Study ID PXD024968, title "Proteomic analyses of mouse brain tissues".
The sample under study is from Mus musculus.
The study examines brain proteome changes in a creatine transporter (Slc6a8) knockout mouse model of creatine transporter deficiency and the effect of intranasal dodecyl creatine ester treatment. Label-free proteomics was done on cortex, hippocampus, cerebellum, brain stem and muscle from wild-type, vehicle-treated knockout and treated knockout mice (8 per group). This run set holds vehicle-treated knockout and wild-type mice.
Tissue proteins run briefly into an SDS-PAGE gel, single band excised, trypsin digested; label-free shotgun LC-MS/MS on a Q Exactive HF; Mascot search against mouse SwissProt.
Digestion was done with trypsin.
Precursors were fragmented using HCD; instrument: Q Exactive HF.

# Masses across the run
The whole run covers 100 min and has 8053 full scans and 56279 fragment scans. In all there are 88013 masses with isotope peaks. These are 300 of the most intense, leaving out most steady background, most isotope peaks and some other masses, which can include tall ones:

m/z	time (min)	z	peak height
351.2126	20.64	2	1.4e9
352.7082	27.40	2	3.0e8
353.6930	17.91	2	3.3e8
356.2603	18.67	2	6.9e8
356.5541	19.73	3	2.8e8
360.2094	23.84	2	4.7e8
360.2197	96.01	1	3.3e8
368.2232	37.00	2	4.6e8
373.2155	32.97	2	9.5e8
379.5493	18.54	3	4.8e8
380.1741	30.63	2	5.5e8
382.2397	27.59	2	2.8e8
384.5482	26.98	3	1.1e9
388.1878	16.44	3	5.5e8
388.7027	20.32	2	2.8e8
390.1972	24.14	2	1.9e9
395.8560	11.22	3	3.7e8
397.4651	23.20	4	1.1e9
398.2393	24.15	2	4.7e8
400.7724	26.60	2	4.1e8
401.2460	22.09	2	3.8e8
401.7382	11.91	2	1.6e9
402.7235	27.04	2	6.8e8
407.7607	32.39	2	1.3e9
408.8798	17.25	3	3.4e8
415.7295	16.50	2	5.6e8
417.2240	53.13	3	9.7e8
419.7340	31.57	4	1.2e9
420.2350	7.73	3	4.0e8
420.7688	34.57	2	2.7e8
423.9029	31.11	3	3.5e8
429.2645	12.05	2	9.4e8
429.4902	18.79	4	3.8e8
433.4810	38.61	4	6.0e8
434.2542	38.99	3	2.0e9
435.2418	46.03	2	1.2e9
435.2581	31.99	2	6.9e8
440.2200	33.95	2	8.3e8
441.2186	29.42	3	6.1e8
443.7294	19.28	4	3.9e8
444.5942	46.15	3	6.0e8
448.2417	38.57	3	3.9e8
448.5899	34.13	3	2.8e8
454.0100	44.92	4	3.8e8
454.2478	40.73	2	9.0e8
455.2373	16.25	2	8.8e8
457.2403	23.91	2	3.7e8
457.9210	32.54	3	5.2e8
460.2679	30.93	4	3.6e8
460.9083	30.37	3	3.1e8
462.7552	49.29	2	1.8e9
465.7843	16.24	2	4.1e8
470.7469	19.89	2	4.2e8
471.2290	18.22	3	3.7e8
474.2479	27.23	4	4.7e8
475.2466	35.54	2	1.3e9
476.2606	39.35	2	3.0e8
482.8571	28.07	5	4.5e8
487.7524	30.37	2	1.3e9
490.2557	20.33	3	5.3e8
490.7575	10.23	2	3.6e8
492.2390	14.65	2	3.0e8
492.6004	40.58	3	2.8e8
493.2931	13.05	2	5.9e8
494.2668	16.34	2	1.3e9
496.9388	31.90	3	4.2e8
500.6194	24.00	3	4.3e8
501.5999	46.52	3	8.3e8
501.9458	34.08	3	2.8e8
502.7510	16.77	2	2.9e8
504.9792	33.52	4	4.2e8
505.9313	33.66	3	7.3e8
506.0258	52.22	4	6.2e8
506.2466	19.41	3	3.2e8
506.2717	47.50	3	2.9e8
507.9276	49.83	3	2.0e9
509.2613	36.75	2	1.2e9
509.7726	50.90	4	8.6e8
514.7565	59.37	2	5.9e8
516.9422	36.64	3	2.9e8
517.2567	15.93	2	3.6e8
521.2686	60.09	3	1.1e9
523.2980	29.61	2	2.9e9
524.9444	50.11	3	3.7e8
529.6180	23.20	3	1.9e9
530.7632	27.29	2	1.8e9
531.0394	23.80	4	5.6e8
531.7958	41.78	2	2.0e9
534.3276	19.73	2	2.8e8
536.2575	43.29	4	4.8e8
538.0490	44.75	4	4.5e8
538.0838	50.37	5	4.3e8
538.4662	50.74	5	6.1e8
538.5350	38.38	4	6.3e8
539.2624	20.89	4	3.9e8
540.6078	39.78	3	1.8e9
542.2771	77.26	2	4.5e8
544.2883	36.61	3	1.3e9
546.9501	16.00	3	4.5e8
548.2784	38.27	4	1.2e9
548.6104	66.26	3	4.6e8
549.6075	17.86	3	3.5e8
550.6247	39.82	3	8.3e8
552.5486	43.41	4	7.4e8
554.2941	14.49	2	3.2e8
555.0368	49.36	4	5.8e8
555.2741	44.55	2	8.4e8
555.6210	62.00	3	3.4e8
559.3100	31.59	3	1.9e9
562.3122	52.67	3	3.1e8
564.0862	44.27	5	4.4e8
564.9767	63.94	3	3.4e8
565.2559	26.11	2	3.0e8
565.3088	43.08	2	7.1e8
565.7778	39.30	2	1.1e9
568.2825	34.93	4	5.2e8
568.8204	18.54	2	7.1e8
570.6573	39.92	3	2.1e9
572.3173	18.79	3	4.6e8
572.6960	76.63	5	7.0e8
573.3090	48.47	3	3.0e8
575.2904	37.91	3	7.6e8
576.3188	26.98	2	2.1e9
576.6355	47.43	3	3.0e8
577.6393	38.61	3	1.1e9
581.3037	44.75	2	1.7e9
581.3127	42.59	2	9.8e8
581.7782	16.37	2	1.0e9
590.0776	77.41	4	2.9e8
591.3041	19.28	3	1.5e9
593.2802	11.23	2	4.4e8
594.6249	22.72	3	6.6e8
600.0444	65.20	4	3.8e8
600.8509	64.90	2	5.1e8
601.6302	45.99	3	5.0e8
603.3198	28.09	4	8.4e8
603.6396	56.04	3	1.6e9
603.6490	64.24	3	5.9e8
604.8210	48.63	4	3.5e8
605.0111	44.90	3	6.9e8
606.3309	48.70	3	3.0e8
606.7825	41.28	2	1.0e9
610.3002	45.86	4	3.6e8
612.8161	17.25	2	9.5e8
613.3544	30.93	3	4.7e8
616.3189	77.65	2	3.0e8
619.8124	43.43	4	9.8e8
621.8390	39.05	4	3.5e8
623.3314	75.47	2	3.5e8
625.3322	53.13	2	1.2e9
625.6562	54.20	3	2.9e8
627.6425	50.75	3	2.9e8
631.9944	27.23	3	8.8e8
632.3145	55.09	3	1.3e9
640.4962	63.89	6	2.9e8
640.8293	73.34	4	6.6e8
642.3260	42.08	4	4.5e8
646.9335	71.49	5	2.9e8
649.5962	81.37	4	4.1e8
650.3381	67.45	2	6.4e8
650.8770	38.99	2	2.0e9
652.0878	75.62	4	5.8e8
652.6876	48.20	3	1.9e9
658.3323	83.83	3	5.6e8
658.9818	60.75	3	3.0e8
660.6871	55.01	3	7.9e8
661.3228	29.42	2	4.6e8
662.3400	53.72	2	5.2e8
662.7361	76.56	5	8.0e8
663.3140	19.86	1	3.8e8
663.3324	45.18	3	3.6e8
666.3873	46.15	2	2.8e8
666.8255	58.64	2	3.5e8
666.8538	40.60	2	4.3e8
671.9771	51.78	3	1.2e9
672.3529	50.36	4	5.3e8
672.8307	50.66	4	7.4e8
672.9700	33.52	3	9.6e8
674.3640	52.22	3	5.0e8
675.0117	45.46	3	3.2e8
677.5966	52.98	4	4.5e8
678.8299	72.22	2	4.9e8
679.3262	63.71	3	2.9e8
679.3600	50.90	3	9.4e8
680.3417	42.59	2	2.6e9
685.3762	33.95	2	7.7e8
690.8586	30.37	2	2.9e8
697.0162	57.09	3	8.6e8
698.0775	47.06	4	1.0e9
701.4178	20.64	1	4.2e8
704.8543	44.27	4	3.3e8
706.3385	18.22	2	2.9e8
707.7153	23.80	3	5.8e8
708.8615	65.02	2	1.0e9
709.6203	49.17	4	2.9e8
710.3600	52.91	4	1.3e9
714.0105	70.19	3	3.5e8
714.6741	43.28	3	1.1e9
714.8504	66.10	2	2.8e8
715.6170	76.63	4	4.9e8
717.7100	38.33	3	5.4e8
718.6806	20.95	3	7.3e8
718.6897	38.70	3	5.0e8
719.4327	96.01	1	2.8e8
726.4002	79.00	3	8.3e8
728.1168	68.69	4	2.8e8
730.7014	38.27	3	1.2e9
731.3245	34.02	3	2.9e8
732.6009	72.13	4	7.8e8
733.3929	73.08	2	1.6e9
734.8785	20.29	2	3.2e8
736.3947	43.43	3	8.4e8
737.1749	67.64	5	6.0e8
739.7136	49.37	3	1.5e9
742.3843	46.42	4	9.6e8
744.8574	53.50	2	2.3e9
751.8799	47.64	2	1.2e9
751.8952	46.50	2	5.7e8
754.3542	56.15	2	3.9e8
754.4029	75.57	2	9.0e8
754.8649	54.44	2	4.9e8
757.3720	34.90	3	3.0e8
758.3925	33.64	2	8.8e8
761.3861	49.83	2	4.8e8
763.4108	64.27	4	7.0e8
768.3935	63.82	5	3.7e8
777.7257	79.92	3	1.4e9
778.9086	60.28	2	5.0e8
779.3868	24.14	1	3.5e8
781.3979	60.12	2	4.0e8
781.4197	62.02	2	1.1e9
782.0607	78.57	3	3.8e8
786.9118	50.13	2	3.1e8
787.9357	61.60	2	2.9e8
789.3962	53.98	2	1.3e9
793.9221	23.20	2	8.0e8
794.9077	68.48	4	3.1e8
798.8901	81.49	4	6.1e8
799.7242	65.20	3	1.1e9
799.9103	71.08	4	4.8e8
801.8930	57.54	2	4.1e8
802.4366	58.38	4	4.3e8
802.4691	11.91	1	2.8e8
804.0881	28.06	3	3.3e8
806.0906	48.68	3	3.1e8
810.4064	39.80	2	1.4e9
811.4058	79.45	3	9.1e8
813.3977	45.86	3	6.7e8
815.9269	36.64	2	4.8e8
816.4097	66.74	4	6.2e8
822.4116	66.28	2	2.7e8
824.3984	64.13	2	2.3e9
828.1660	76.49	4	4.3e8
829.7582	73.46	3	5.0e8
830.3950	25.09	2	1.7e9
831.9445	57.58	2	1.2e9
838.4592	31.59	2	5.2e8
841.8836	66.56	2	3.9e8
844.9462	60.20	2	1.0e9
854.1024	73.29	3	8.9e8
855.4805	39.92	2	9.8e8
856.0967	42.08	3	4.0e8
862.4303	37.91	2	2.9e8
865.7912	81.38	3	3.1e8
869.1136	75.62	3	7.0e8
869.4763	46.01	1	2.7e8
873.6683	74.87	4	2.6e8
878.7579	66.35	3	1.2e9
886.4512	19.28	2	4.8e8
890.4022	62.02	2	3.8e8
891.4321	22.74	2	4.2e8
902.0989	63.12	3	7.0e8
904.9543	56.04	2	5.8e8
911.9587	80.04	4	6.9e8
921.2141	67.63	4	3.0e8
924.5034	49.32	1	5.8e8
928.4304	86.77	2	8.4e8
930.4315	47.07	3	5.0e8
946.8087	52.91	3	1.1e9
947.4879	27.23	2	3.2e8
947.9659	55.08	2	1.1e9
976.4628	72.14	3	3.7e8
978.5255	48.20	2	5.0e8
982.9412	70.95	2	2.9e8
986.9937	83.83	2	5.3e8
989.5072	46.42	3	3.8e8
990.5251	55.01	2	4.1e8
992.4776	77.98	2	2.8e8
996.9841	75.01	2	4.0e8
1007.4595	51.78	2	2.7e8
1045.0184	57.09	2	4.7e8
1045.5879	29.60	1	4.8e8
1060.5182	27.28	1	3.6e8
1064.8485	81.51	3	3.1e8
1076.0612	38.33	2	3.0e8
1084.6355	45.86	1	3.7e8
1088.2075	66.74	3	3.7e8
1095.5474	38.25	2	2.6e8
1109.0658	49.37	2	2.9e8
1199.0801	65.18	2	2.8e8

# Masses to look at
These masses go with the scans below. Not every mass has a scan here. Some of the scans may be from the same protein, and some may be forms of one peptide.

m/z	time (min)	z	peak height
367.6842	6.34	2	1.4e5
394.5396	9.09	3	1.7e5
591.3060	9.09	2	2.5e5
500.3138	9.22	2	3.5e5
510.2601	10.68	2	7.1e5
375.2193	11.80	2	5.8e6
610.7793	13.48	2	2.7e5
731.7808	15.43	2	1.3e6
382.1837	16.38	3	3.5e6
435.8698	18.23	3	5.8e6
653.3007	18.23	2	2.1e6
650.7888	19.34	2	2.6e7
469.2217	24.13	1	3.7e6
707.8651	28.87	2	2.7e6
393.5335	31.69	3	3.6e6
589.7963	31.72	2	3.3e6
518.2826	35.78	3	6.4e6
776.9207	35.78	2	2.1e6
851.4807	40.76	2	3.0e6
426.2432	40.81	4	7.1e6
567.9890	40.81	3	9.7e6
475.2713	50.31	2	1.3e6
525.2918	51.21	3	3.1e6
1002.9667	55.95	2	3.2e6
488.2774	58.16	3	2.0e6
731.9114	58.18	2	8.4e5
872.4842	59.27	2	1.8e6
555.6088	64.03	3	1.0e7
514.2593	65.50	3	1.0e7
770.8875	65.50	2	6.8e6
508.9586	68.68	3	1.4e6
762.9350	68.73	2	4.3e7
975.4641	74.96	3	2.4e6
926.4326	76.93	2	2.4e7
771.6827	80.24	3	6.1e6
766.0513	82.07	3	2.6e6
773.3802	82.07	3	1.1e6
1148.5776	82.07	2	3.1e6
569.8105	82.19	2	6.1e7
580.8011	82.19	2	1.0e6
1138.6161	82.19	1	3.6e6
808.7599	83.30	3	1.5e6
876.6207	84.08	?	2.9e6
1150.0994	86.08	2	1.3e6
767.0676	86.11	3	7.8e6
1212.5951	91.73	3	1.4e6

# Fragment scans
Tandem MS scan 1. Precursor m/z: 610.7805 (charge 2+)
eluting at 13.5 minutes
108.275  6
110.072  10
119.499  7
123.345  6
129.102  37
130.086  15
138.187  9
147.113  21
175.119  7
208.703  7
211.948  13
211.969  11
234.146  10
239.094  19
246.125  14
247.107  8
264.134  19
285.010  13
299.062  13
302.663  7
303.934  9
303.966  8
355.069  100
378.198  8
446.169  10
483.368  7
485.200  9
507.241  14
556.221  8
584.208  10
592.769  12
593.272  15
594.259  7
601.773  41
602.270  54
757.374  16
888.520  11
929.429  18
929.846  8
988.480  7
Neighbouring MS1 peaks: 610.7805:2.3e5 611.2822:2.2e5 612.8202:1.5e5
Proposed peptide: QYGDHLEGSSK 99%
From: Tripartite motif-containing protein 54 (Trim54, Q9ERP3)
Fragment annotation: H immonium = 110.07; y1-H2O = 129.10; y1-NH3 = 130.09; y1 = 147.11; y2 = 234.15; a2 = 264.13; y4 = 378.20; b4-H2O = 446.17; b9-H2O++ = 485.20; y5 = 507.24; b5-NH3 = 584.21; precursor-H2O++ = 601.77; precursor-NH3++ = 602.27; y7 = 757.37; y9 = 929.43

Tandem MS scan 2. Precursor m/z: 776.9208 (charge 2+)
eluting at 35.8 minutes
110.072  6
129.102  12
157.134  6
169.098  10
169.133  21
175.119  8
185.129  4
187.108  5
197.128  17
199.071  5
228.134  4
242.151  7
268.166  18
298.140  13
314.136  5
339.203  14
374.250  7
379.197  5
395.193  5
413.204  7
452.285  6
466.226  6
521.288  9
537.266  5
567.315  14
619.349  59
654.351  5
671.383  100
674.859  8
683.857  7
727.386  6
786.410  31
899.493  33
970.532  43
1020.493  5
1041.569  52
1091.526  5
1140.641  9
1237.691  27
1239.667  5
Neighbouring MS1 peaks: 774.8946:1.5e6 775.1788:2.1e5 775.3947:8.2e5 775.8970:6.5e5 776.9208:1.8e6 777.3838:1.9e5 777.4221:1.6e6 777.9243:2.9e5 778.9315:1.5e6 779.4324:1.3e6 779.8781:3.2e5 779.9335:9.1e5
Proposed peptide: VSEPVAALDPAEKAR 99%
From: Myomesin-1 (Myom1, Q62234)
Fragment annotation: int AL-CO = 157.13; b2-H2O = 169.10; int PV-CO = 169.13; y1 = 175.12; int AL = 185.13; b2 = 187.11; int PV = 197.13; int VAA = 242.15; int PVA = 268.17; b3-H2O = 298.14; int SEP = 314.14; int PVAA = 339.20; y3 = 374.25; b4-H2O = 395.19; b4 = 413.20; int PVAAL = 452.29; y10++ = 521.29; int PVAALD = 567.32; y12++ = 619.35; b7 = 654.35; y6 = 671.38; y13-H2O++ = 674.86; y14++ = 727.39; y7 = 786.41; y8 = 899.49; y9 = 970.53; y10 = 1041.57; y11 = 1140.64; y12 = 1237.69

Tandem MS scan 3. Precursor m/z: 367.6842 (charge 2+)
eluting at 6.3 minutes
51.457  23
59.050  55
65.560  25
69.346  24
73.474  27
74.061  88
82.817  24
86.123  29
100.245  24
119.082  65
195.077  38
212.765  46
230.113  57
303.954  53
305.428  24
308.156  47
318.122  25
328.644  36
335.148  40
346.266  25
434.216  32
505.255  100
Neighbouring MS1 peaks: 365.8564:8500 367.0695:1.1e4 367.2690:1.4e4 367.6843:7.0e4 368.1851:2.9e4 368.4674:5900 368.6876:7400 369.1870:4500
Proposed peptide: AASAVC(cam)R 85%; else something else 15%
From: Cytochrome b-c1 complex subunit 1, mitochondrial (Uqcrc1, Q9CZ13)
Fragment annotation: b3 = 230.11; y2-NH3 = 318.12; y2 = 335.15; y3 = 434.22; y4 = 505.26

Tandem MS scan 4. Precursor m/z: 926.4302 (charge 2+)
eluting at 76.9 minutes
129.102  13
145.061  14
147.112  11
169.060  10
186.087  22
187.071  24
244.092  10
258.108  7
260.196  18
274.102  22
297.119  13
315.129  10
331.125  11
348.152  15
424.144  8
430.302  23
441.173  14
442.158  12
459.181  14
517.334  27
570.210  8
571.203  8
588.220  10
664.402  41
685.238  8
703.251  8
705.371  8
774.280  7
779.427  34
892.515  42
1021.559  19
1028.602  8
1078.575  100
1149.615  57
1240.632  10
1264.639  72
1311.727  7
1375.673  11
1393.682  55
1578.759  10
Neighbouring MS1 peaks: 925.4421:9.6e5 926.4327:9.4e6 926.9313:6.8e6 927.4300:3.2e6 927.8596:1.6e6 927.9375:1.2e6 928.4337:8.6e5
Proposed peptide: SGEGQEDAGELDFSGLLK 99%
From: Myosin-binding protein C, slow-type (Mybpc1, A0A571BEN1)
Fragment annotation: y1-H2O = 129.10; b2 = 145.06; y1 = 147.11; int GE-H2O = 169.06; int GQ = 186.09; int GE = 187.07; int GEG = 244.09; int QE = 258.11; y2 = 260.20; b3 = 274.10; int EGQ-H2O = 297.12; int EGQ = 315.13; b4 = 331.13; y4 = 430.30; b5-H2O = 441.17; b5-NH3 = 442.16; b5 = 459.18; y5 = 517.33; b6-H2O = 570.21; b6-NH3 = 571.20; b6 = 588.22; y6 = 664.40; b7-H2O = 685.24; b7 = 703.25; y7 = 779.43; y8 = 892.52; y9 = 1021.56; y10 = 1078.58; y11 = 1149.62; y12 = 1264.64; y13-H2O = 1375.67; y13 = 1393.68; y15 = 1578.76

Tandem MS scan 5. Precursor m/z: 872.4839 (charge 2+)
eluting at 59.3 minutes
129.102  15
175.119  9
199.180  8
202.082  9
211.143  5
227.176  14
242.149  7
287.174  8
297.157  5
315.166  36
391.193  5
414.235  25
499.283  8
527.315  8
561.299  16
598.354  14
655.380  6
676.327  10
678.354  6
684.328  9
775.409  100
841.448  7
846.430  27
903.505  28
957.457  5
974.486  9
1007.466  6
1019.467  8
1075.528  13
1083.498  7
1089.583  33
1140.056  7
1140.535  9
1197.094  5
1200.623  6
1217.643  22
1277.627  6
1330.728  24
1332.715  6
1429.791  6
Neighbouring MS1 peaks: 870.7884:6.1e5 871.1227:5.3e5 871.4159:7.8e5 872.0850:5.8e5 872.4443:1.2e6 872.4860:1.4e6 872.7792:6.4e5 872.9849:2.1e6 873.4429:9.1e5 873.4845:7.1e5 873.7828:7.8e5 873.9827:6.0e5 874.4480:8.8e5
Proposed peptide: NSLVLQWKPPVYSGR 99%
From: Myomesin-1 (Myom1, Q62234)
Fragment annotation: y1 = 175.12; b2 = 202.08; int LQ = 242.15; a3 = 287.17; b3-H2O = 297.16; b3 = 315.17; b4 = 414.24; b5 = 527.32; b6 = 655.38; y6 = 678.35; y7 = 775.41; b7 = 841.45; y8 = 903.51; y9 = 1089.58; y10-NH3 = 1200.62; y10 = 1217.64; y11 = 1330.73; y12 = 1429.79

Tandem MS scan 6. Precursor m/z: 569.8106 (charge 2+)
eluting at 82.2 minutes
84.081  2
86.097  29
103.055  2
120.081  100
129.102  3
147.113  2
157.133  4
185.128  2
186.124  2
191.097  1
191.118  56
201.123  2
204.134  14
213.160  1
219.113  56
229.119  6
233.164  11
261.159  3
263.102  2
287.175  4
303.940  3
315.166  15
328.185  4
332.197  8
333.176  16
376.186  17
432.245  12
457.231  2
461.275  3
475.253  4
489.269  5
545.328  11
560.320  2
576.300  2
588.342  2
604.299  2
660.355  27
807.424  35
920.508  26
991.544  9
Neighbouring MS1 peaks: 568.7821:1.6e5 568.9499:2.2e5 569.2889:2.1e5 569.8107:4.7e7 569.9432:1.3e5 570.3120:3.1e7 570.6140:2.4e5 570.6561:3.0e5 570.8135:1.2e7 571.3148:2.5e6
Proposed peptide: FALFDLVEGK 99%
From: Myomesin-1 (Myom1, Q62234)
Fragment annotation: K-NH3 immonium = 84.08; L/I immonium = 86.10; F immonium = 120.08; y1-H2O = 129.10; y1 = 147.11; int AL-CO = 157.13; int AL = 185.13; y2-H2O = 186.12; a2 = 191.12; int DL-CO = 201.12; y2 = 204.13; int LV = 213.16; b2 = 219.11; int DL = 229.12; int LF-CO = 233.16; int LF = 261.16; int FD = 263.10; y3-H2O = 315.17; int DLV = 328.19; b3 = 332.20; y3 = 333.18; int LFD = 376.19; y4 = 432.25; int DLVE = 457.23; int FDLV = 475.25; int LFDL = 489.27; y5 = 545.33; y6 = 660.36; y7 = 807.42; y8 = 920.51; y9 = 991.54

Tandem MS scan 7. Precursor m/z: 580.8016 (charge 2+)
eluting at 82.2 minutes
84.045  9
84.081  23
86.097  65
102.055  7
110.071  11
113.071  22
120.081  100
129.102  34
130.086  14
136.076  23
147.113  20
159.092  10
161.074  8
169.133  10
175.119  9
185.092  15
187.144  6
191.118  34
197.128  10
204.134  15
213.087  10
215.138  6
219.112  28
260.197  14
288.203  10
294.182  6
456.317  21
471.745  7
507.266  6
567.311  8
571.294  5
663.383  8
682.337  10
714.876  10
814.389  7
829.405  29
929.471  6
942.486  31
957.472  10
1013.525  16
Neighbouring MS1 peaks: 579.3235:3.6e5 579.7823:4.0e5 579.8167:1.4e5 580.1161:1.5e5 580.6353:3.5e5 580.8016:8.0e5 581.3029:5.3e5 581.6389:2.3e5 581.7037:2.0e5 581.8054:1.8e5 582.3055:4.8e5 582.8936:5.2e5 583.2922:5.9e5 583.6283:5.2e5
Compared with scan 6, the neutral mass is about 21.98 Da heavier. The peaks in common include scan 6's b2, y1 and y2. Shifted by that mass: that scan's y5 to 567.31, y6 to 682.34, y7 to 829.41, y8 to 942.49, y9 to 1013.53.
Proposed peptide: FALFDLVEGK with a sodium ion in place of a proton (+21.982 Da) (unlocalised) 90%
From: Myomesin-1 (Myom1, Q62234)
Fragment annotation: K-NH3 immonium = 84.08; L/I immonium = 86.10; F immonium = 120.08; y1-H2O = 129.10; y1-NH3 = 130.09; y1 = 147.11; a2 = 191.12; y2 = 204.13; b2 = 219.11; y8++ = 471.75; y9++ = 507.27; y5 = 567.31; y6 = 682.34; y7 = 829.41; a8 = 929.47; y8 = 942.49; b8 = 957.47; y9 = 1013.53

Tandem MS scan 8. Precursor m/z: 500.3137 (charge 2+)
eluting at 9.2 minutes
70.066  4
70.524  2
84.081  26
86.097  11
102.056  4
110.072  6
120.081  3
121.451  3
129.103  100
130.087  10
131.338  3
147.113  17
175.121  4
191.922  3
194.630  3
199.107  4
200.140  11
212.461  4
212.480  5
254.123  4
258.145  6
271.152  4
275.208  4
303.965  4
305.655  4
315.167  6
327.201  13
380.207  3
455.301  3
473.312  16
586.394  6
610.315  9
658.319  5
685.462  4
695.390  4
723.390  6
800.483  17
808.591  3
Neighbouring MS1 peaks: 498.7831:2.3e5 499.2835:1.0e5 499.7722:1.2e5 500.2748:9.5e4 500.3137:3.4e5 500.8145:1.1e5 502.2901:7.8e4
Proposed peptide: AKDVLPTKK 99%
From: FH1/FH2 domain-containing protein 1 (Fhod1, Q6P9Q4)
Fragment annotation: P immonium = 70.07; K-NH3 immonium = 84.08; L/I immonium = 86.10; y1-H2O = 129.10; y1-NH3 = 130.09; y1 = 147.11; b4-NH3++ = 199.11; b2 = 200.14; y2 = 275.21; b3 = 315.17; int PTK = 327.20; y4-H2O = 455.30; y4 = 473.31; y5 = 586.39; y6 = 685.46; y7 = 800.48

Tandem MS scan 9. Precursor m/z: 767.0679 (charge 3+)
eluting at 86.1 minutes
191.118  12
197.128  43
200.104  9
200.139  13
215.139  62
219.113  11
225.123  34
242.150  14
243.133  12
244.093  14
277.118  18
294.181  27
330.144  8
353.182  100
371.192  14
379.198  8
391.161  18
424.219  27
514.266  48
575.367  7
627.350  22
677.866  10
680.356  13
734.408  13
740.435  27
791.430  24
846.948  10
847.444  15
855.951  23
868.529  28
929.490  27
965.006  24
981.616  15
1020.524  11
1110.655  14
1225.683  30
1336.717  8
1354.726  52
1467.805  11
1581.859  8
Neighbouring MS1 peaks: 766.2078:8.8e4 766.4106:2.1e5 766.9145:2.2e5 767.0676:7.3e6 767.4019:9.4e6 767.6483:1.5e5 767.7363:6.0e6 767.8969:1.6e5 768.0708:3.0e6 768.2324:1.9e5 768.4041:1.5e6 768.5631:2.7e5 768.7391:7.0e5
Proposed peptide: ELQAFENIEDEIKLIGYFK 99%
From: Calsequestrin-1 (Casq1, O09165)
Fragment annotation: int AF-CO = 191.12; int QA = 200.10; a2 = 215.14; int AF = 219.11; b2-H2O = 225.12; int LQ = 242.15; b2 = 243.13; int EN = 244.09; int FE = 277.12; y2 = 294.18; b3-H2O = 353.18; b3 = 371.19; int FEN = 391.16; b4-H2O = 424.22; y4 = 514.27; y5 = 627.35; y11++ = 677.87; y12++ = 734.41; y6 = 740.44; y13++ = 791.43; y14-H2O++ = 846.95; y14-NH3++ = 847.44; y14++ = 855.95; y7 = 868.53; y15++ = 929.49; y16++ = 965.01; y8 = 981.62; y17-NH3++ = 1020.52; y9 = 1110.66; y10 = 1225.68; y11-H2O = 1336.72; y11 = 1354.73; y12 = 1467.81; y13 = 1581.86

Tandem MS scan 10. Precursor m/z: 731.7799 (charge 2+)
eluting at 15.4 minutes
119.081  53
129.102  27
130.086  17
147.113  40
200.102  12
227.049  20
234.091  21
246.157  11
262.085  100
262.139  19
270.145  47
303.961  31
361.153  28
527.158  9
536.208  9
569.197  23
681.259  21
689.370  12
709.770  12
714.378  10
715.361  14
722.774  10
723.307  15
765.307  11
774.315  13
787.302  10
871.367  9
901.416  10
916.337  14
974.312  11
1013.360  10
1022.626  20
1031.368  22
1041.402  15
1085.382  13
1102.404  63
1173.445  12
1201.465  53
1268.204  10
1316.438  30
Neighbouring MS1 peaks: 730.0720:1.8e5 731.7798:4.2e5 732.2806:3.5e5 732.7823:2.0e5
Proposed peptide: TC(cam)VADESAANC(cam)DK with a sodium ion in place of a proton (+21.982 Da); the site is not settled 90%
From: Albumin (Alb, P07724)
Fragment annotation: y1-H2O = 129.10; y1-NH3 = 130.09; y1 = 147.11; a2 = 234.09; b2 = 262.09; y2 = 262.14; b3 = 361.15; y4 = 536.21; y12++ = 681.26; precursor-H2O++ = 722.77; y7 = 765.31; y8 = 916.34; y9-H2O = 1013.36; y9 = 1031.37; b10 = 1041.40; y10-NH3 = 1085.38; y10 = 1102.40; y11 = 1201.47; b12 = 1316.44

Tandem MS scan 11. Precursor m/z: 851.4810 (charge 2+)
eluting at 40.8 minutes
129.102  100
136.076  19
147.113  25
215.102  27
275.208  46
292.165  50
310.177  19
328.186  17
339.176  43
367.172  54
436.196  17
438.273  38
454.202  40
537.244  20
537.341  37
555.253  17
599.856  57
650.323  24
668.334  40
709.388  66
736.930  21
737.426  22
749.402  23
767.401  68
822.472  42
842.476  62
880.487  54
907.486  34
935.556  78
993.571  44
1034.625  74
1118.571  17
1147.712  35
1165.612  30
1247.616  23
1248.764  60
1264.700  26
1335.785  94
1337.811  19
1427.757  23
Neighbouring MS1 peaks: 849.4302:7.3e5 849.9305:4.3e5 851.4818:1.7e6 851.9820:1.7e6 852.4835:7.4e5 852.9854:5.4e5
Proposed peptide: ATGHSTLVLIGDVYKK 99%
From: Myomesin-1 (Myom1, Q62234)
Fragment annotation: y1-H2O = 129.10; Y immonium = 136.08; y1 = 147.11; int DV = 215.10; y2 = 275.21; int YK = 292.17; a4 = 339.18; b4 = 367.17; b5-H2O = 436.20; y3 = 438.27; b5 = 454.20; b6-H2O = 537.24; y4 = 537.34; b6 = 555.25; b7-H2O = 650.32; b7 = 668.33; y6 = 709.39; y13++ = 736.93; y13++ iso1 = 737.43; b8-H2O = 749.40; b8 = 767.40; y7 = 822.47; precursor-H2O++ = 842.48; b9 = 880.49; y8 = 935.56; b10 = 993.57; y9 = 1034.63; y10 = 1147.71; b12 = 1165.61; y11 = 1248.76; b13 = 1264.70; y12 = 1335.79; b14 = 1427.76

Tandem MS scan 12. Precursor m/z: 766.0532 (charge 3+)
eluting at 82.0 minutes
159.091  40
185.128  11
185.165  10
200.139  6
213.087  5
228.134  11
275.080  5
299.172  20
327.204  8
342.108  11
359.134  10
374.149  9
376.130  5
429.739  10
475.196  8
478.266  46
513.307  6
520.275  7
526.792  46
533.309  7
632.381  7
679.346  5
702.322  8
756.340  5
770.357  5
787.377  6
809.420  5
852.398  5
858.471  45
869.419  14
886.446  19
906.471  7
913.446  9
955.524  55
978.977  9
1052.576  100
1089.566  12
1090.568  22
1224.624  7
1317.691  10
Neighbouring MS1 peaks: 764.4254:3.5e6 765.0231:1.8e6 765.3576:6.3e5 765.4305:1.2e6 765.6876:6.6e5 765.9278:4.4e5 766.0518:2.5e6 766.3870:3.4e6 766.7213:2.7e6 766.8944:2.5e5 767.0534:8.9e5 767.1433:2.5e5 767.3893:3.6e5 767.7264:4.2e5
Proposed peptide: ALNLTC(cam)NVWGDPPPEVSWLK 99%
From: Myomesin-1 (Myom1, Q62234)
Fragment annotation: W immonium = 159.09; b2 = 185.13; int LN-CO = 200.14; int DP = 213.09; int LN = 228.13; int C(cam)N = 275.08; b3 = 299.17; int WGD = 359.13; int C(cam)NV = 374.15; int TC(cam)N = 376.13; y7++ = 429.74; int TC(cam)NV = 475.20; y8++ = 478.27; b5 = 513.31; int PPPEV = 520.28; y9++ = 526.79; y4 = 533.31; y5 = 632.38; b7-NH3 = 770.36; b7 = 787.38; y7 = 858.47; b8-NH3 = 869.42; b8 = 886.45; y8 = 955.52; y9 = 1052.58; y11 = 1224.62

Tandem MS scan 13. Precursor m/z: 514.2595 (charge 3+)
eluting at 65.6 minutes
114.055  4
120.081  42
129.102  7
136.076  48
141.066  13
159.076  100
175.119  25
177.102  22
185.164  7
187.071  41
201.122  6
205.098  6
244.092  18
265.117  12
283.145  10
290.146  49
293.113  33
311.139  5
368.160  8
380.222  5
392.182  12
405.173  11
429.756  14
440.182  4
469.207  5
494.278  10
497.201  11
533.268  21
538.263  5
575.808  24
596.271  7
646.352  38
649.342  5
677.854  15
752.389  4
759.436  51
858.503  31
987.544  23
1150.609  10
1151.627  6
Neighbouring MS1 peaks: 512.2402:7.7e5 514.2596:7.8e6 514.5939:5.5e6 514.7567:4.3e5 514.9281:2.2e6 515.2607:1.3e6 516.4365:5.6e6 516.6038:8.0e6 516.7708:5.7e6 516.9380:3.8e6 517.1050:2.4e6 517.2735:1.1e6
Proposed peptide: DAGFYEVILKDDR 99%
From: Myomesin-1 (Myom1, Q62234)
Fragment annotation: F immonium = 120.08; Y immonium = 136.08; a2 = 159.08; y1 = 175.12; int GF-CO = 177.10; b2 = 187.07; int GF = 205.10; b3 = 244.09; int YE-CO = 265.12; int FY-CO = 283.15; y2 = 290.15; int YE = 293.11; int FY = 311.14; int GFY = 368.16; y6++ = 380.22; int YEV = 392.18; y3 = 405.17; y7++ = 429.76; int FYE = 440.18; y8++ = 494.28; int GFYE = 497.20; y4 = 533.27; y9++ = 575.81; y5 = 646.35; y10++ = 649.34; y11++ = 677.85; y6 = 759.44; y7 = 858.50; y8 = 987.54; y9 = 1150.61

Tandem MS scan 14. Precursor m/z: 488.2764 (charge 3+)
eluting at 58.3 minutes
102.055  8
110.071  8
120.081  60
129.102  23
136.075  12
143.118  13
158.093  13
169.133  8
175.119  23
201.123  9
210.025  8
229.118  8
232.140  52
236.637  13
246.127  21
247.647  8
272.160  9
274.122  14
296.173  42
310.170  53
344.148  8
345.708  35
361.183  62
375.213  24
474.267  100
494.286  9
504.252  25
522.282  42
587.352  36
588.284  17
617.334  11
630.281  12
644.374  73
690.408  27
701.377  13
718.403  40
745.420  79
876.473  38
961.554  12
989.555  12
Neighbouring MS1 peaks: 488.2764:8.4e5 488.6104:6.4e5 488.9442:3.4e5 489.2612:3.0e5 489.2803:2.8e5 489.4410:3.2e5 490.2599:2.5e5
Proposed peptide: FARFPVTGLIEGR 99%
From: Myomesin-1 (Myom1, Q62234)
Fragment annotation: E immonium = 102.06; F immonium = 120.08; y1-NH3 = 158.09; y1 = 175.12; int VT = 201.12; y2 = 232.14; int TGL = 272.16; b5++ = 310.17; y3 = 361.18; b3 = 375.21; y4 = 474.27; a4 = 494.29; b4 = 522.28; y5 = 587.35; y6 = 644.37; a6 = 690.41; b6-NH3 = 701.38; b6 = 718.40; y7 = 745.42; b8 = 876.47; b9 = 989.56

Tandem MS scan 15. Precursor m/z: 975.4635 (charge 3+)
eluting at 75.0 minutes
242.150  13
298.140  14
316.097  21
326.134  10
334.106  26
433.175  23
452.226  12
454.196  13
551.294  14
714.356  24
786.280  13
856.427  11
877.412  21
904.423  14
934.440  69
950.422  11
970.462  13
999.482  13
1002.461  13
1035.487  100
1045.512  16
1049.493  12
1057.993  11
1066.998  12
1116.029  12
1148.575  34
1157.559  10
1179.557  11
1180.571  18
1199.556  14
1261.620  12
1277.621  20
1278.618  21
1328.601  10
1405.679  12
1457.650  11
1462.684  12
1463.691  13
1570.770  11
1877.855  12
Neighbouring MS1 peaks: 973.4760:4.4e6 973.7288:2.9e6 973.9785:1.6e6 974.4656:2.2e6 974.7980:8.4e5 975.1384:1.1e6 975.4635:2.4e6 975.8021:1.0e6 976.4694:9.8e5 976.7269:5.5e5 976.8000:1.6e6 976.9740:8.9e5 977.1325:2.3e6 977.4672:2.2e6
Proposed peptide: DSMVLGWKQPDTTGGAEITGYYVNYR at M+3 99%
From: Myomesin-1 (Myom1, Q62234)
Fragment annotation: b3-H2O = 316.10; b3 = 334.11; b4 = 433.18; y3 = 452.23; y4 = 551.29; y5 = 714.36; y6 = 877.41; y7 = 934.44; y8 = 1035.49; b9 = 1045.51; y19-H2O++ = 1057.99; y19++ = 1067.00; y9 = 1148.58; y21-H2O++ = 1179.56; y10 = 1277.62; y10 iso1 = 1278.62; y12 = 1405.68; y13 = 1462.68; y13 iso1 = 1463.69

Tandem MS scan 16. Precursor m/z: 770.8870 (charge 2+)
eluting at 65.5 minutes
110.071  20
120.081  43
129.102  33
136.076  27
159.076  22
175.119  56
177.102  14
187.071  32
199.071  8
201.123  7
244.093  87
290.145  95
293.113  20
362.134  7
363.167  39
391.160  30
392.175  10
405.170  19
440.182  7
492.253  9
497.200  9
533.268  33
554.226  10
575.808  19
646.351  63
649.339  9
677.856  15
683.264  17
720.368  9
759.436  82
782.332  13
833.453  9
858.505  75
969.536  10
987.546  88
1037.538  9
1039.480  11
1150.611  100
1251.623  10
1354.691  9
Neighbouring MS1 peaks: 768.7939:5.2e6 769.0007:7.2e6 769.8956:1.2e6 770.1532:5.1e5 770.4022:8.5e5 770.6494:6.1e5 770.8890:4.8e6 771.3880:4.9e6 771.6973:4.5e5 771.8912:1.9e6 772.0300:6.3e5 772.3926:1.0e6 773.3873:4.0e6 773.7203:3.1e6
The same neutral mass as scan 13, in a different charge state and at about the same time. Shared peaks include that scan's y5, y6, y7, y8, y9, y9++, y10++ and y11++.
Proposed peptide: DAGFYEVILKDDR 99%
From: Myomesin-1 (Myom1, Q62234)
Fragment annotation: F immonium = 120.08; Y immonium = 136.08; a2 = 159.08; y1 = 175.12; b2 = 187.07; b3 = 244.09; y2 = 290.15; int YE = 293.11; a4 = 363.17; b4 = 391.16; y3 = 405.17; int FYE = 440.18; int GFYE = 497.20; y4 = 533.27; b5 = 554.23; y9++ = 575.81; y5 = 646.35; y10++ = 649.34; y11++ = 677.86; b6 = 683.26; y6 = 759.44; b7 = 782.33; y7 = 858.51; y8-H2O = 969.54; y8 = 987.55; y9 = 1150.61; b11 = 1251.62; y11 = 1354.69

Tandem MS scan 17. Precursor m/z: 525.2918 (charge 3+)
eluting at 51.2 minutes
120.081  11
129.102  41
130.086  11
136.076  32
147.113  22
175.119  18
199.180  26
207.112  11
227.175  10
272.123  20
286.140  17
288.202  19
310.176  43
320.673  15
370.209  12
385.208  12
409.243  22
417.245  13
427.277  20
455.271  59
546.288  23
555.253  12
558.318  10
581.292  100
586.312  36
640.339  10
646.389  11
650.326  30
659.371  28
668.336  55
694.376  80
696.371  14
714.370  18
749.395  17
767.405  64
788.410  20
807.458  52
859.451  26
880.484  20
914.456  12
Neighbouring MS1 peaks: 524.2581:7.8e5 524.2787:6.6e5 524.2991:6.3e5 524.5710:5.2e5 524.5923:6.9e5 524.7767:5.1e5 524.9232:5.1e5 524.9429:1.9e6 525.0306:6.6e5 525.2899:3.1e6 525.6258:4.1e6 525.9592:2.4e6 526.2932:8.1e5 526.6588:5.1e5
Compared with scan 11, the neutral mass is about 128.09 Da lighter. Recurring here: that scan's b6, b7, b8, b9 and y1. Moved by the same mass: that scan's y3 to 310.18 (y2 here), y4 to 409.24 (y3 here), y6 to 581.29 (y5 here), y7 to 694.38 (y6 here), y8 to 807.46 (y7 here).
Proposed peptide: ATGHSTLVLIGDVYK 99%
From: Myomesin-1 (Myom1, Q62234)
Fragment annotation: y1-H2O = 129.10; y1-NH3 = 130.09; Y immonium = 136.08; y1 = 147.11; int LI-CO = 199.18; int LI = 227.18; int GDV = 272.12; int IGD = 286.14; y2 = 310.18; int IGDV = 385.21; y3 = 409.24; b6 = 555.25; y5 = 581.29; a7 = 640.34; b7-H2O = 650.33; b7 = 668.34; y6 = 694.38; b8-H2O = 749.40; b8 = 767.41; y7 = 807.46; b9 = 880.48
Probable co-eluting peptide: RANLMQAEIEELR [z=3] - y1 = 175.12; y2 = 288.20; y3 = 417.25; b4 = 455.27; y4 = 546.29; b5 = 586.31; y5 = 659.37; b6 = 714.37; y6 = 788.41; y7 = 859.45; b8 = 914.46

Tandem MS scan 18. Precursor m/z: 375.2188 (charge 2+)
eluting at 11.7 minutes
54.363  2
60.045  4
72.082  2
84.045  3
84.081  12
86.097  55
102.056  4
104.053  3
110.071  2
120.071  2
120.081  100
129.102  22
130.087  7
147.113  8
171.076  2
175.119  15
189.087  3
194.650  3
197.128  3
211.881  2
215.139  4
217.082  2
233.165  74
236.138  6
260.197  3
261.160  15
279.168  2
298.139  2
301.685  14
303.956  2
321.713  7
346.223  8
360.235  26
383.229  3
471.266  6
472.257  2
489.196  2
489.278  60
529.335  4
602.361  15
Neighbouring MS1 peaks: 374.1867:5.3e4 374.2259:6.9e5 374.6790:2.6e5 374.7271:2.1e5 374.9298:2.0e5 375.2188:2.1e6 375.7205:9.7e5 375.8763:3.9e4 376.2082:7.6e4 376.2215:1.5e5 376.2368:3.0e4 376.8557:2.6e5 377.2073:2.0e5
Proposed peptide: FLVGSAR 80%; else something else 20%
From: Transmembrane and coiled-coil domain-containing protein 3 (Tmco3, Q8BH01), if the peptide is right
Fragment annotation: S immonium = 60.05; V immonium = 72.08; L/I immonium = 86.10; F immonium = 120.08; y1 = 175.12; a2 = 233.17; y5-H2O++ = 236.14; b2 = 261.16; y6++ = 301.69; y5-H2O = 471.27; y5-NH3 = 472.26; y5 = 489.28; y6 = 602.36

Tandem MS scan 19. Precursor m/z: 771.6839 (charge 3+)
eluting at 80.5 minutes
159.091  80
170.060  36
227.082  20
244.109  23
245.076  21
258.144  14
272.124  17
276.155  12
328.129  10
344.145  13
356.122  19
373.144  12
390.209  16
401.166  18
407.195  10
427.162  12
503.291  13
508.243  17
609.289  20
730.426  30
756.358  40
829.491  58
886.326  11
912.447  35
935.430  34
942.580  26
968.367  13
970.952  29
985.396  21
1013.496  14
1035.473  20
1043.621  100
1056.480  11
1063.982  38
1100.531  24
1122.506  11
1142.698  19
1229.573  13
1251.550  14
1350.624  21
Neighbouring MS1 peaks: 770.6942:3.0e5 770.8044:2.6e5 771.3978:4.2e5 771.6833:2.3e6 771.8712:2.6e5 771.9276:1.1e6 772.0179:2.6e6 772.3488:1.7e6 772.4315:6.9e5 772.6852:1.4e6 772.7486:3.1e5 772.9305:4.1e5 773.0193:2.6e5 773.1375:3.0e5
Proposed peptide: unassigned

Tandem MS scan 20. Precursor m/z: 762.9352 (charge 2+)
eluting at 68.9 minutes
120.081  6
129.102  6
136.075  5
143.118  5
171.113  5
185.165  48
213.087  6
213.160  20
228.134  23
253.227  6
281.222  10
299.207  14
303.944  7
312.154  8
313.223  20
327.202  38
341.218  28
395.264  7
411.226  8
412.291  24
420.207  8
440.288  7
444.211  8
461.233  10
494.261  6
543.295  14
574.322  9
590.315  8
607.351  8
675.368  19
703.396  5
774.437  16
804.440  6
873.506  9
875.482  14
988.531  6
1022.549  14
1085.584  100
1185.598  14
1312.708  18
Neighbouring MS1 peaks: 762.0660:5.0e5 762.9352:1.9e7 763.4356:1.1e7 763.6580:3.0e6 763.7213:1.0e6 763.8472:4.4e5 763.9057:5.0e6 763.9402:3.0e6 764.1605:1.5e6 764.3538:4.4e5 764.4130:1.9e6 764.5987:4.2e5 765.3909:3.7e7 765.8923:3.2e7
Proposed peptide: VLGGLPDVVTIQEGK 99%
From: Myomesin-1 (Myom1, Q62234)
Fragment annotation: y1-H2O = 129.10; int LG-CO = 143.12; int LG = 171.11; a2 = 185.17; int PD = 213.09; b2 = 213.16; int LGG = 228.13; a4 = 299.21; int PDV = 312.15; b4 = 327.20; int LGGL = 341.22; int PDVV = 411.23; a5 = 412.29; b5 = 440.29; y4-NH3 = 444.21; y4 = 461.23; y10++ = 543.30; y5 = 574.32; y6 = 675.37; y7 = 774.44; y8 = 873.51; y9 = 988.53; y10 = 1085.58; y13 = 1312.71

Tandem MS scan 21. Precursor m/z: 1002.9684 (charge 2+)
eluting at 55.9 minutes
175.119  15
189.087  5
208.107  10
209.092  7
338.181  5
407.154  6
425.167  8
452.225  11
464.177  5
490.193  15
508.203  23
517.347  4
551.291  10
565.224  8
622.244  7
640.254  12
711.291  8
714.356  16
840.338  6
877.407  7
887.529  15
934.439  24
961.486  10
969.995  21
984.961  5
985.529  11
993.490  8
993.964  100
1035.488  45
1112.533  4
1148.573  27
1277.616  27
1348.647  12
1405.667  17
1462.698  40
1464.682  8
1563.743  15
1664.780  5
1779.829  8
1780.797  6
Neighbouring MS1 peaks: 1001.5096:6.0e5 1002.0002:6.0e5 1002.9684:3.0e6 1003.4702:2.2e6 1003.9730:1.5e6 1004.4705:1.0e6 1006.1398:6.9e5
Proposed peptide: QPDTTGGAEITGYYVNYR 99%
From: Myomesin-1 (Myom1, Q62234)
Fragment annotation: y1 = 175.12; b2-H2O = 208.11; b2-NH3 = 209.09; y2 = 338.18; b4-NH3 = 425.17; y3 = 452.23; y4 = 551.29; b7-NH3 = 640.25; b8-NH3 = 711.29; y5 = 714.36; b9-NH3 = 840.34; y6 = 877.41; y7 = 934.44; precursor-H2O++ = 993.96; y8 = 1035.49; y9 = 1148.57; y10 = 1277.62; y11 = 1348.65; y12 = 1405.67; y13 = 1462.70; y14 = 1563.74; y15 = 1664.78; y16 = 1779.83

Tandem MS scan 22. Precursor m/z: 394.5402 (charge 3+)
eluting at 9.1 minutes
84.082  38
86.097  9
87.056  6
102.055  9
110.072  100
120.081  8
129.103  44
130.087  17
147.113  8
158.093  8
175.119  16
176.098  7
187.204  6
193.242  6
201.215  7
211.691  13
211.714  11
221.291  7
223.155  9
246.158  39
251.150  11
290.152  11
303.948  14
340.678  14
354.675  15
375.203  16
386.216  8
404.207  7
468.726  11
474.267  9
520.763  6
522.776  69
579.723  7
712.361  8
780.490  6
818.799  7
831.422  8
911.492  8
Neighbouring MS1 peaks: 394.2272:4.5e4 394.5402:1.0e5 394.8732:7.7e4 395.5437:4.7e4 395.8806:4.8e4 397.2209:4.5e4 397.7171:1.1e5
Proposed peptide: HGRVEEVEAR 99%
From: 5'-AMP-activated protein kinase catalytic subunit alpha-2 (Prkaa2, Q8BRK8)
Fragment annotation: E immonium = 102.06; H immonium = 110.07; y1-NH3 = 158.09; y1 = 175.12; b3++ = 176.10; y2 = 246.16; b5++ = 290.15; b6++ = 354.68; y3 = 375.20; b7++ = 404.21; b8++ = 468.73; y4 = 474.27; y9++ = 522.78; y7 = 831.42

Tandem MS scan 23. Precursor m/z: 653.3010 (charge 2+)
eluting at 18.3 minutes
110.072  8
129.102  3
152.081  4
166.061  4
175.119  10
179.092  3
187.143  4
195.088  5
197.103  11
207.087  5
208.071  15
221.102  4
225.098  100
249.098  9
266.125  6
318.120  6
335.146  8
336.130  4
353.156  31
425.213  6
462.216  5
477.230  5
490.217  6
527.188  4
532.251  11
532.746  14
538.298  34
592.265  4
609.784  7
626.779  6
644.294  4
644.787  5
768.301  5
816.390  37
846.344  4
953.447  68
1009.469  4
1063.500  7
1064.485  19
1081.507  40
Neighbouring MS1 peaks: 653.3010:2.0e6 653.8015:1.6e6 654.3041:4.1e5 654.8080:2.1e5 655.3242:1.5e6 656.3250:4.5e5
Proposed peptide: SHQHYDLSYR 99%
From: Myomesin-1 (Myom1, Q62234)
Fragment annotation: H immonium = 110.07; y1 = 175.12; a2 = 197.10; b2-H2O = 207.09; b2 = 225.10; int HQ = 266.13; b3-H2O = 335.15; b3-NH3 = 336.13; b3 = 353.16; y3 = 425.21; y7++ = 477.23; b4 = 490.22; y8-H2O++ = 532.25; y8-NH3++ = 532.75; y4 = 538.30; y9++ = 609.78; precursor-H2O++ = 644.29; precursor-NH3++ = 644.79; b6 = 768.30; y6 = 816.39; y7 = 953.45; y8-H2O = 1063.50; y8-NH3 = 1064.49; y8 = 1081.51

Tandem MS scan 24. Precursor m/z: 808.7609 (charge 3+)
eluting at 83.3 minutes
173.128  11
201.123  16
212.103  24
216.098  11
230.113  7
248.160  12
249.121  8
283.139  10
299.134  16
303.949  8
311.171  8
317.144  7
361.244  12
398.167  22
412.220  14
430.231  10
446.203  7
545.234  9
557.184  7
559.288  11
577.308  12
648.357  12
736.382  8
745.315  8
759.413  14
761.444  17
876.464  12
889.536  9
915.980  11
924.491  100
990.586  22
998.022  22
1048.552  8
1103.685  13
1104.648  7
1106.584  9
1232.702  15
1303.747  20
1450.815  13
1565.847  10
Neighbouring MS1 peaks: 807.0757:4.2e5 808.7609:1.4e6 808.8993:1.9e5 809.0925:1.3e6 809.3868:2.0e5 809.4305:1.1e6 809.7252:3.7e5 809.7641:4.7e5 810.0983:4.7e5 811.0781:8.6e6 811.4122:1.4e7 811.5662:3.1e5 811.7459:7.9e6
Proposed peptide: LSQTFPNADFAEITKLATDLTK 99%
From: Albumin (Alb, P07724)
Fragment annotation: a2 = 173.13; b2 = 201.12; int PN = 212.10; int SQ = 216.10; int QT = 230.11; y2 = 248.16; int PNA = 283.14; int SQT-H2O = 299.13; b3-H2O = 311.17; int SQT = 317.14; y3 = 361.24; int PNAD = 398.17; b4-H2O = 412.22; b4 = 430.23; int PNADF = 545.23; b5-H2O = 559.29; b5 = 577.31; y6 = 648.36; y7 = 761.44; y8 = 889.54; b17-NH3++ = 915.98; b17++ = 924.49; y9 = 990.59; y18++ = 998.02; y19++ = 1048.55; y10 = 1103.69; y11 = 1232.70; y12 = 1303.75; y13 = 1450.82; y14 = 1565.85

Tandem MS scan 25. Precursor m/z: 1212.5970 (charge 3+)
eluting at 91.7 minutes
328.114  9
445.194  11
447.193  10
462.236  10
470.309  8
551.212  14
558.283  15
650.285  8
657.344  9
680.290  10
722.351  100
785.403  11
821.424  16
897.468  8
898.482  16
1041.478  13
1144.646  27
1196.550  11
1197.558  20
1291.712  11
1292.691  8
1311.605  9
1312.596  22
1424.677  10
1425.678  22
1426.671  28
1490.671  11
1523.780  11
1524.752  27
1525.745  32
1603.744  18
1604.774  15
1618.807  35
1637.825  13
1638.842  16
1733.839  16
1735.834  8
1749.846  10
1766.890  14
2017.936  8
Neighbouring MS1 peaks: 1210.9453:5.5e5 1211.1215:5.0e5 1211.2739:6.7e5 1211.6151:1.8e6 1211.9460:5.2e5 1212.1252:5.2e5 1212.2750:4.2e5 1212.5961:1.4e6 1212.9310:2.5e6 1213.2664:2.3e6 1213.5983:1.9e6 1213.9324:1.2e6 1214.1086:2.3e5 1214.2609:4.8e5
Proposed peptide: AVAQDNTENPDLSIIWIDPDDFPLLVPYWEK + a sodium ion in place of a proton (+21.982 Da) (site open) 40%; else something else 60%
From: Calsequestrin-1 (Casq1, O09165), if the peptide is right
Fragment annotation: int DPD = 328.11; y3 = 462.24; y5 = 722.35; y6 = 821.42; y9 = 1144.65; y10 = 1291.71; b14 = 1490.67; b15 = 1603.74; y13 = 1618.81; y14 = 1733.84; b18 = 2017.94

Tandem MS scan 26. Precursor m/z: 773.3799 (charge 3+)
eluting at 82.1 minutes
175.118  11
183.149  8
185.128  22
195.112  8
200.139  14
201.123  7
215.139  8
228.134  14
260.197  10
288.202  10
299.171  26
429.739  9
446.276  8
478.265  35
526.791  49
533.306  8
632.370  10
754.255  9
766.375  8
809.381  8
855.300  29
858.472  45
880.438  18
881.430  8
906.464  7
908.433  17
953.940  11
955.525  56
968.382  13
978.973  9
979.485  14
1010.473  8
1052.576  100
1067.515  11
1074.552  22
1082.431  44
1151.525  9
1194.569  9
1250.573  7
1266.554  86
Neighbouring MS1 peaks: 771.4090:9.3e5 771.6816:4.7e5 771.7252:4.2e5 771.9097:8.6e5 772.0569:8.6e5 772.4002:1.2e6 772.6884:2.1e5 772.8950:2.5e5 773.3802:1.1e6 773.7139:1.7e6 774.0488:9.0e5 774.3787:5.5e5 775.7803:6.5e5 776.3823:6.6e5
Proposed peptide: not identified

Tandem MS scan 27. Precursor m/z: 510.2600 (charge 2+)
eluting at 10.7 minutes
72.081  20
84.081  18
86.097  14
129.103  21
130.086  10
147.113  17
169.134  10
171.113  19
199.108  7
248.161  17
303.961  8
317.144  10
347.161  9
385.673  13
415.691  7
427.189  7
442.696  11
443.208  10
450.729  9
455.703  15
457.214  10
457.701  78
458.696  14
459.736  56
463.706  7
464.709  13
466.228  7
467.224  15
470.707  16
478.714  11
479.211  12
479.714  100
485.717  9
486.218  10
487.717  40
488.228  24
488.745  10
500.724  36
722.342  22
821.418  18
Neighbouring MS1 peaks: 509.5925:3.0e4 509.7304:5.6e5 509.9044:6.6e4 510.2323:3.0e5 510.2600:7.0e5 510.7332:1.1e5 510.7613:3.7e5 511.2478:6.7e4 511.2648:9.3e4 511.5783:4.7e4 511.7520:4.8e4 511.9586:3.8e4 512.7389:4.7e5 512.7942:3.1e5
Proposed peptide: TPVSEHVTK + a sodium ion in place of a proton (+21.982 Da) (site open) 90%
From: Albumin (Alb, P07724)
Fragment annotation: V immonium = 72.08; K-NH3 immonium = 84.08; y1-H2O = 129.10; y1-NH3 = 130.09; y1 = 147.11; a2 = 171.11; b2 = 199.11; y2 = 248.16; y8-H2O++ = 450.73; y8++ = 459.74; y6 = 722.34; y7 = 821.42

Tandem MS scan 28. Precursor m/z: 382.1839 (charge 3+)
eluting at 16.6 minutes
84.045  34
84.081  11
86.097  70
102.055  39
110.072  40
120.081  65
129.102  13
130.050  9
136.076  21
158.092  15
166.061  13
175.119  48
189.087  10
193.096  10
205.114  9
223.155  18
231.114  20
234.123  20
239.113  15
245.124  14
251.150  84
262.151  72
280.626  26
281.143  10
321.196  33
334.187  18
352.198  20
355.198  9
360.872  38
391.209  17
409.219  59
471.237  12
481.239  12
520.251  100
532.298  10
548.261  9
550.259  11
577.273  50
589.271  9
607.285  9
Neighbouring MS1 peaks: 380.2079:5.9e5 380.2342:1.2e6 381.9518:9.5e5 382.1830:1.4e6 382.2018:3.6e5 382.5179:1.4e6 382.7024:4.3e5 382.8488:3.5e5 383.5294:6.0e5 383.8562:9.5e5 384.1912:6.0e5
Proposed peptide: NEYLSEFSR 40%; else something else 60%
From: Olfactory receptor Olfr293 (Or14c40, Q7TS10), if the peptide is right
Fragment annotation: E-H2O immonium = 84.05; L/I immonium = 86.10; E immonium = 102.06; F immonium = 120.08; Y immonium = 136.08; y1-NH3 = 158.09; y1 = 175.12; y3++ = 205.11; y2-NH3 = 245.12; y2 = 262.15; y3-H2O = 391.21; y3 = 409.22; y4-H2O = 520.25; b5-H2O = 589.27; y5-H2O = 607.29

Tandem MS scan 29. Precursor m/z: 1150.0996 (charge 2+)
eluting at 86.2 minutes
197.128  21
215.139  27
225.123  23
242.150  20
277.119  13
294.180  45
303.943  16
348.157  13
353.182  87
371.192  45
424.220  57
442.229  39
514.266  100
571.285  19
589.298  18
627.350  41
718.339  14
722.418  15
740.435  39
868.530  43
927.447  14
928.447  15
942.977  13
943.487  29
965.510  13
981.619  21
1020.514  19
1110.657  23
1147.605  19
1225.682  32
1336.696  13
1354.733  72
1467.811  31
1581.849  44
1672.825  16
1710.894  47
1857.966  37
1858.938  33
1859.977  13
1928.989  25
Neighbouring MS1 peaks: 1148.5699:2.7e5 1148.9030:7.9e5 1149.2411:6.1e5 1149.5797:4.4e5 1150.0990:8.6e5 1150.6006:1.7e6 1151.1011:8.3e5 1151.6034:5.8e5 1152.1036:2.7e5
Same neutral mass as scan 9, at another charge and at about the same time. Shared peaks include scan 9's y6, y7, y8, y9, y10, y11, y12 and y13.
Proposed peptide: ELQAFENIEDEIKLIGYFK 99%
From: Calsequestrin-1 (Casq1, O09165)
Fragment annotation: a2 = 215.14; b2-H2O = 225.12; int LQ = 242.15; int FE = 277.12; y2 = 294.18; int AFE = 348.16; b3-H2O = 353.18; b3 = 371.19; b4-H2O = 424.22; b4 = 442.23; y4 = 514.27; b5-H2O = 571.29; b5 = 589.30; y5 = 627.35; b6 = 718.34; y6 = 740.44; y7 = 868.53; b8-H2O = 927.45; b8-NH3 = 928.45; y8 = 981.62; y17-NH3++ = 1020.51; y9 = 1110.66; y10 = 1225.68; y11 = 1354.73; y12 = 1467.81; y13 = 1581.85; b14 = 1672.83; y14 = 1710.89; y15 = 1857.97; y16 = 1928.99

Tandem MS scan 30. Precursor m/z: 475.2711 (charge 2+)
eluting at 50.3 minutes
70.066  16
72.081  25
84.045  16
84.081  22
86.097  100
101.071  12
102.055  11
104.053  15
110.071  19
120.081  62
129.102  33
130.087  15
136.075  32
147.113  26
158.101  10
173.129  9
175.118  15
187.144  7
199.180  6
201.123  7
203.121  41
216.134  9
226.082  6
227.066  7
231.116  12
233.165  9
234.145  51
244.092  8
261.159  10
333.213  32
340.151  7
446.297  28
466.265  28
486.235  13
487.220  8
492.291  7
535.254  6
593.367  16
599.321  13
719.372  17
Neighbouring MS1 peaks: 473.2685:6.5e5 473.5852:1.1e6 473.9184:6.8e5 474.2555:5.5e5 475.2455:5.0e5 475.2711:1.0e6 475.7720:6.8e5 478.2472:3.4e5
Proposed peptide: QDLFIVSK 99%
From: Aldo-keto reductase family 1 member B1 (Akr1b1, P45376)
Fragment annotation: V immonium = 72.08; Q-NH3 immonium = 84.05; K-NH3 immonium = 84.08; L/I immonium = 86.10; a1 = 101.07; F immonium = 120.08; y1-H2O = 129.10; y1-NH3 = 130.09; y1 = 147.11; y2-H2O = 216.13; b2-H2O = 226.08; b2-NH3 = 227.07; int LF-CO = 233.17; y2 = 234.15; b2 = 244.09; int LF = 261.16; y3 = 333.21; b3-NH3 = 340.15; y4 = 446.30; precursor-H2O++ = 466.27; b4-H2O = 486.24; b4-NH3 = 487.22; y5 = 593.37; b5-H2O = 599.32

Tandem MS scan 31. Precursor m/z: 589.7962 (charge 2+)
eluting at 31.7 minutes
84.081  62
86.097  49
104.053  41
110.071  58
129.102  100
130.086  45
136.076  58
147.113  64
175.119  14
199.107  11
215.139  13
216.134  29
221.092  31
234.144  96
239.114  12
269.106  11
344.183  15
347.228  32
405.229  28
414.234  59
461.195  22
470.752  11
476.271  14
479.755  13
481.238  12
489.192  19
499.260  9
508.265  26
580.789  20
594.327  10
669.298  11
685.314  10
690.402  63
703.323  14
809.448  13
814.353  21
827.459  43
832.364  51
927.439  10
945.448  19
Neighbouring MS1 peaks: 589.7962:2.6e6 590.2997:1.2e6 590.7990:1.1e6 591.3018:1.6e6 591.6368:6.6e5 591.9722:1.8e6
Proposed peptide: YGMHTLEISK 99%
From: Myomesin-1 (Myom1, Q62234)
Fragment annotation: K-NH3 immonium = 84.08; L/I immonium = 86.10; M immonium = 104.05; H immonium = 110.07; y1-H2O = 129.10; y1-NH3 = 130.09; Y immonium = 136.08; y1 = 147.11; int TL = 215.14; y2-H2O = 216.13; b2 = 221.09; y2 = 234.14; int HT = 239.11; int MH = 269.11; int TLE = 344.18; y3 = 347.23; y7-H2O++ = 405.23; y7++ = 414.23; a4 = 461.20; y8-H2O++ = 470.75; y4 = 476.27; y8++ = 479.76; int HTLE = 481.24; b4 = 489.19; y9-H2O++ = 499.26; y9++ = 508.27; precursor-H2O++ = 580.79; b6-H2O = 685.31; y6 = 690.40; b6 = 703.32; y7-H2O = 809.45; b7-H2O = 814.35; y7 = 827.46; b7 = 832.36; b8-H2O = 927.44; b8 = 945.45

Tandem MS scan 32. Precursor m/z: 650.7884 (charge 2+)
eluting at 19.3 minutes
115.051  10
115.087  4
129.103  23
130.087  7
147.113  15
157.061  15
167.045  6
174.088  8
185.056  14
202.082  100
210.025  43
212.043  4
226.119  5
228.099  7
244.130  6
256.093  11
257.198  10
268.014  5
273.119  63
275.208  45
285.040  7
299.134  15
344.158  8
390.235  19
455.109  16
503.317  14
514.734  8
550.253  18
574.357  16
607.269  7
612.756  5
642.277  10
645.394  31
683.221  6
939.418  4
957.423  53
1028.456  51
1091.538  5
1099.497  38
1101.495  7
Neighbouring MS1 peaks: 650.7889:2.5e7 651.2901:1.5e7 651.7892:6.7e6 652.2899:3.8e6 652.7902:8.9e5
Proposed peptide: no confident match

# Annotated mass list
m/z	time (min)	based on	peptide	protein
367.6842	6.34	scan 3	AASAVC(cam)R	Uqcrc1
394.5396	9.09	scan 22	HGRVEEVEAR	Prkaa2
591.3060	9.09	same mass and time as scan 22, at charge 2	HGRVEEVEAR	Prkaa2
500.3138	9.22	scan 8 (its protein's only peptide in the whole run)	AKDVLPTKK	Fhod1 (rests on one peptide)
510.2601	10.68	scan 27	TPVSEHVTK plus a sodium ion in place of a proton (+21.982 Da), site not determined	Alb
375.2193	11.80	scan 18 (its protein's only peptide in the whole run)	FLVGSAR (uncertain)	Tmco3, if the peptide is right (rests on one peptide)
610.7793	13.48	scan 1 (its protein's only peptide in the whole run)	QYGDHLEGSSK	Trim54 (rests on one peptide)
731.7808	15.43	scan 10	TC(cam)VADESAANC(cam)DK with a sodium ion in place of a proton (+21.982 Da) (unlocalised)	Alb
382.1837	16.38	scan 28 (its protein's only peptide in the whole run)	NEYLSEFSR (only a guess)	Or14c40, if the peptide is right (rests on one peptide)
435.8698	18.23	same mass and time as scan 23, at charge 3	SHQHYDLSYR	Myom1
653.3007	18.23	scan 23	SHQHYDLSYR	Myom1
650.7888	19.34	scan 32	unlabelled	-
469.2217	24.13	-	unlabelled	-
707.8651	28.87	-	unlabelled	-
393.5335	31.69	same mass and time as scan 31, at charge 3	YGMHTLEISK	Myom1
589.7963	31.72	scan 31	YGMHTLEISK	Myom1
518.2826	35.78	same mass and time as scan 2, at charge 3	VSEPVAALDPAEKAR	Myom1
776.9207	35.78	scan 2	VSEPVAALDPAEKAR	Myom1
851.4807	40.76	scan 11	ATGHSTLVLIGDVYKK	Myom1
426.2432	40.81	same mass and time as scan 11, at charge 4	ATGHSTLVLIGDVYKK	Myom1
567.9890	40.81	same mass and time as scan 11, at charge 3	ATGHSTLVLIGDVYKK	Myom1
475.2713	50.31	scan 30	QDLFIVSK	Akr1b1
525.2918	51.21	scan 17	ATGHSTLVLIGDVYK	Myom1
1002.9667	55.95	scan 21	QPDTTGGAEITGYYVNYR	Myom1
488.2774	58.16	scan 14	FARFPVTGLIEGR	Myom1
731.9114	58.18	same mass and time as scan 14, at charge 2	FARFPVTGLIEGR	Myom1
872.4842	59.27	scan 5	NSLVLQWKPPVYSGR	Myom1
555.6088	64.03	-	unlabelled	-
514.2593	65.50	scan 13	DAGFYEVILKDDR	Myom1
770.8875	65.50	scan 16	DAGFYEVILKDDR	Myom1
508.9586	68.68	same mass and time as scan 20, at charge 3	VLGGLPDVVTIQEGK	Myom1
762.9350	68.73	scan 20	VLGGLPDVVTIQEGK	Myom1
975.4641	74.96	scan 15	DSMVLGWKQPDTTGGAEITGYYVNYR at M+3	Myom1
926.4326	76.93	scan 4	SGEGQEDAGELDFSGLLK	Mybpc1
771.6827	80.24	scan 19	unlabelled	-
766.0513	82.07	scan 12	ALNLTC(cam)NVWGDPPPEVSWLK	Myom1
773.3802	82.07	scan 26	unlabelled	-
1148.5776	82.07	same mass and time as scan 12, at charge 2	ALNLTC(cam)NVWGDPPPEVSWLK	Myom1
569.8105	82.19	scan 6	FALFDLVEGK	Myom1
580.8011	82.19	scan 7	FALFDLVEGK, carrying a sodium ion in place of a proton (+21.982 Da) at an undetermined site	Myom1
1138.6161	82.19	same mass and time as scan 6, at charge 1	FALFDLVEGK	Myom1
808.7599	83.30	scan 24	LSQTFPNADFAEITKLATDLTK	Alb
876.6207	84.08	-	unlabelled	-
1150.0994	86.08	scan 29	ELQAFENIEDEIKLIGYFK	Casq1
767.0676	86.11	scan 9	ELQAFENIEDEIKLIGYFK	Casq1
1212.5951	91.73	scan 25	AVAQDNTENPDLSIIWIDPDDFPLLVPYWEK plus a sodium ion in place of a proton (+21.982 Da), site not determined (only a guess)	Casq1, if the peptide is right

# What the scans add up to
- Scans 2, 5, 6, 7, 11, 12, 13, 14, 15, 16, 17, 20, 21, 23 and 31: 13 peptides of Myomesin-1 (Myom1, Q62234). These scans cover residues 9-18, 313-322, 546-558, 578-592, 677-686, 930-955, 1035-1049, 1307-1322, 1404-1416 and 1556-1590 of its 1667 residues.
- Scans 10, 24 and 27: 3 peptides of Albumin (Alb, P07724). These scans cover residues 76-88, 243-264 and 491-499 of its 608 residues.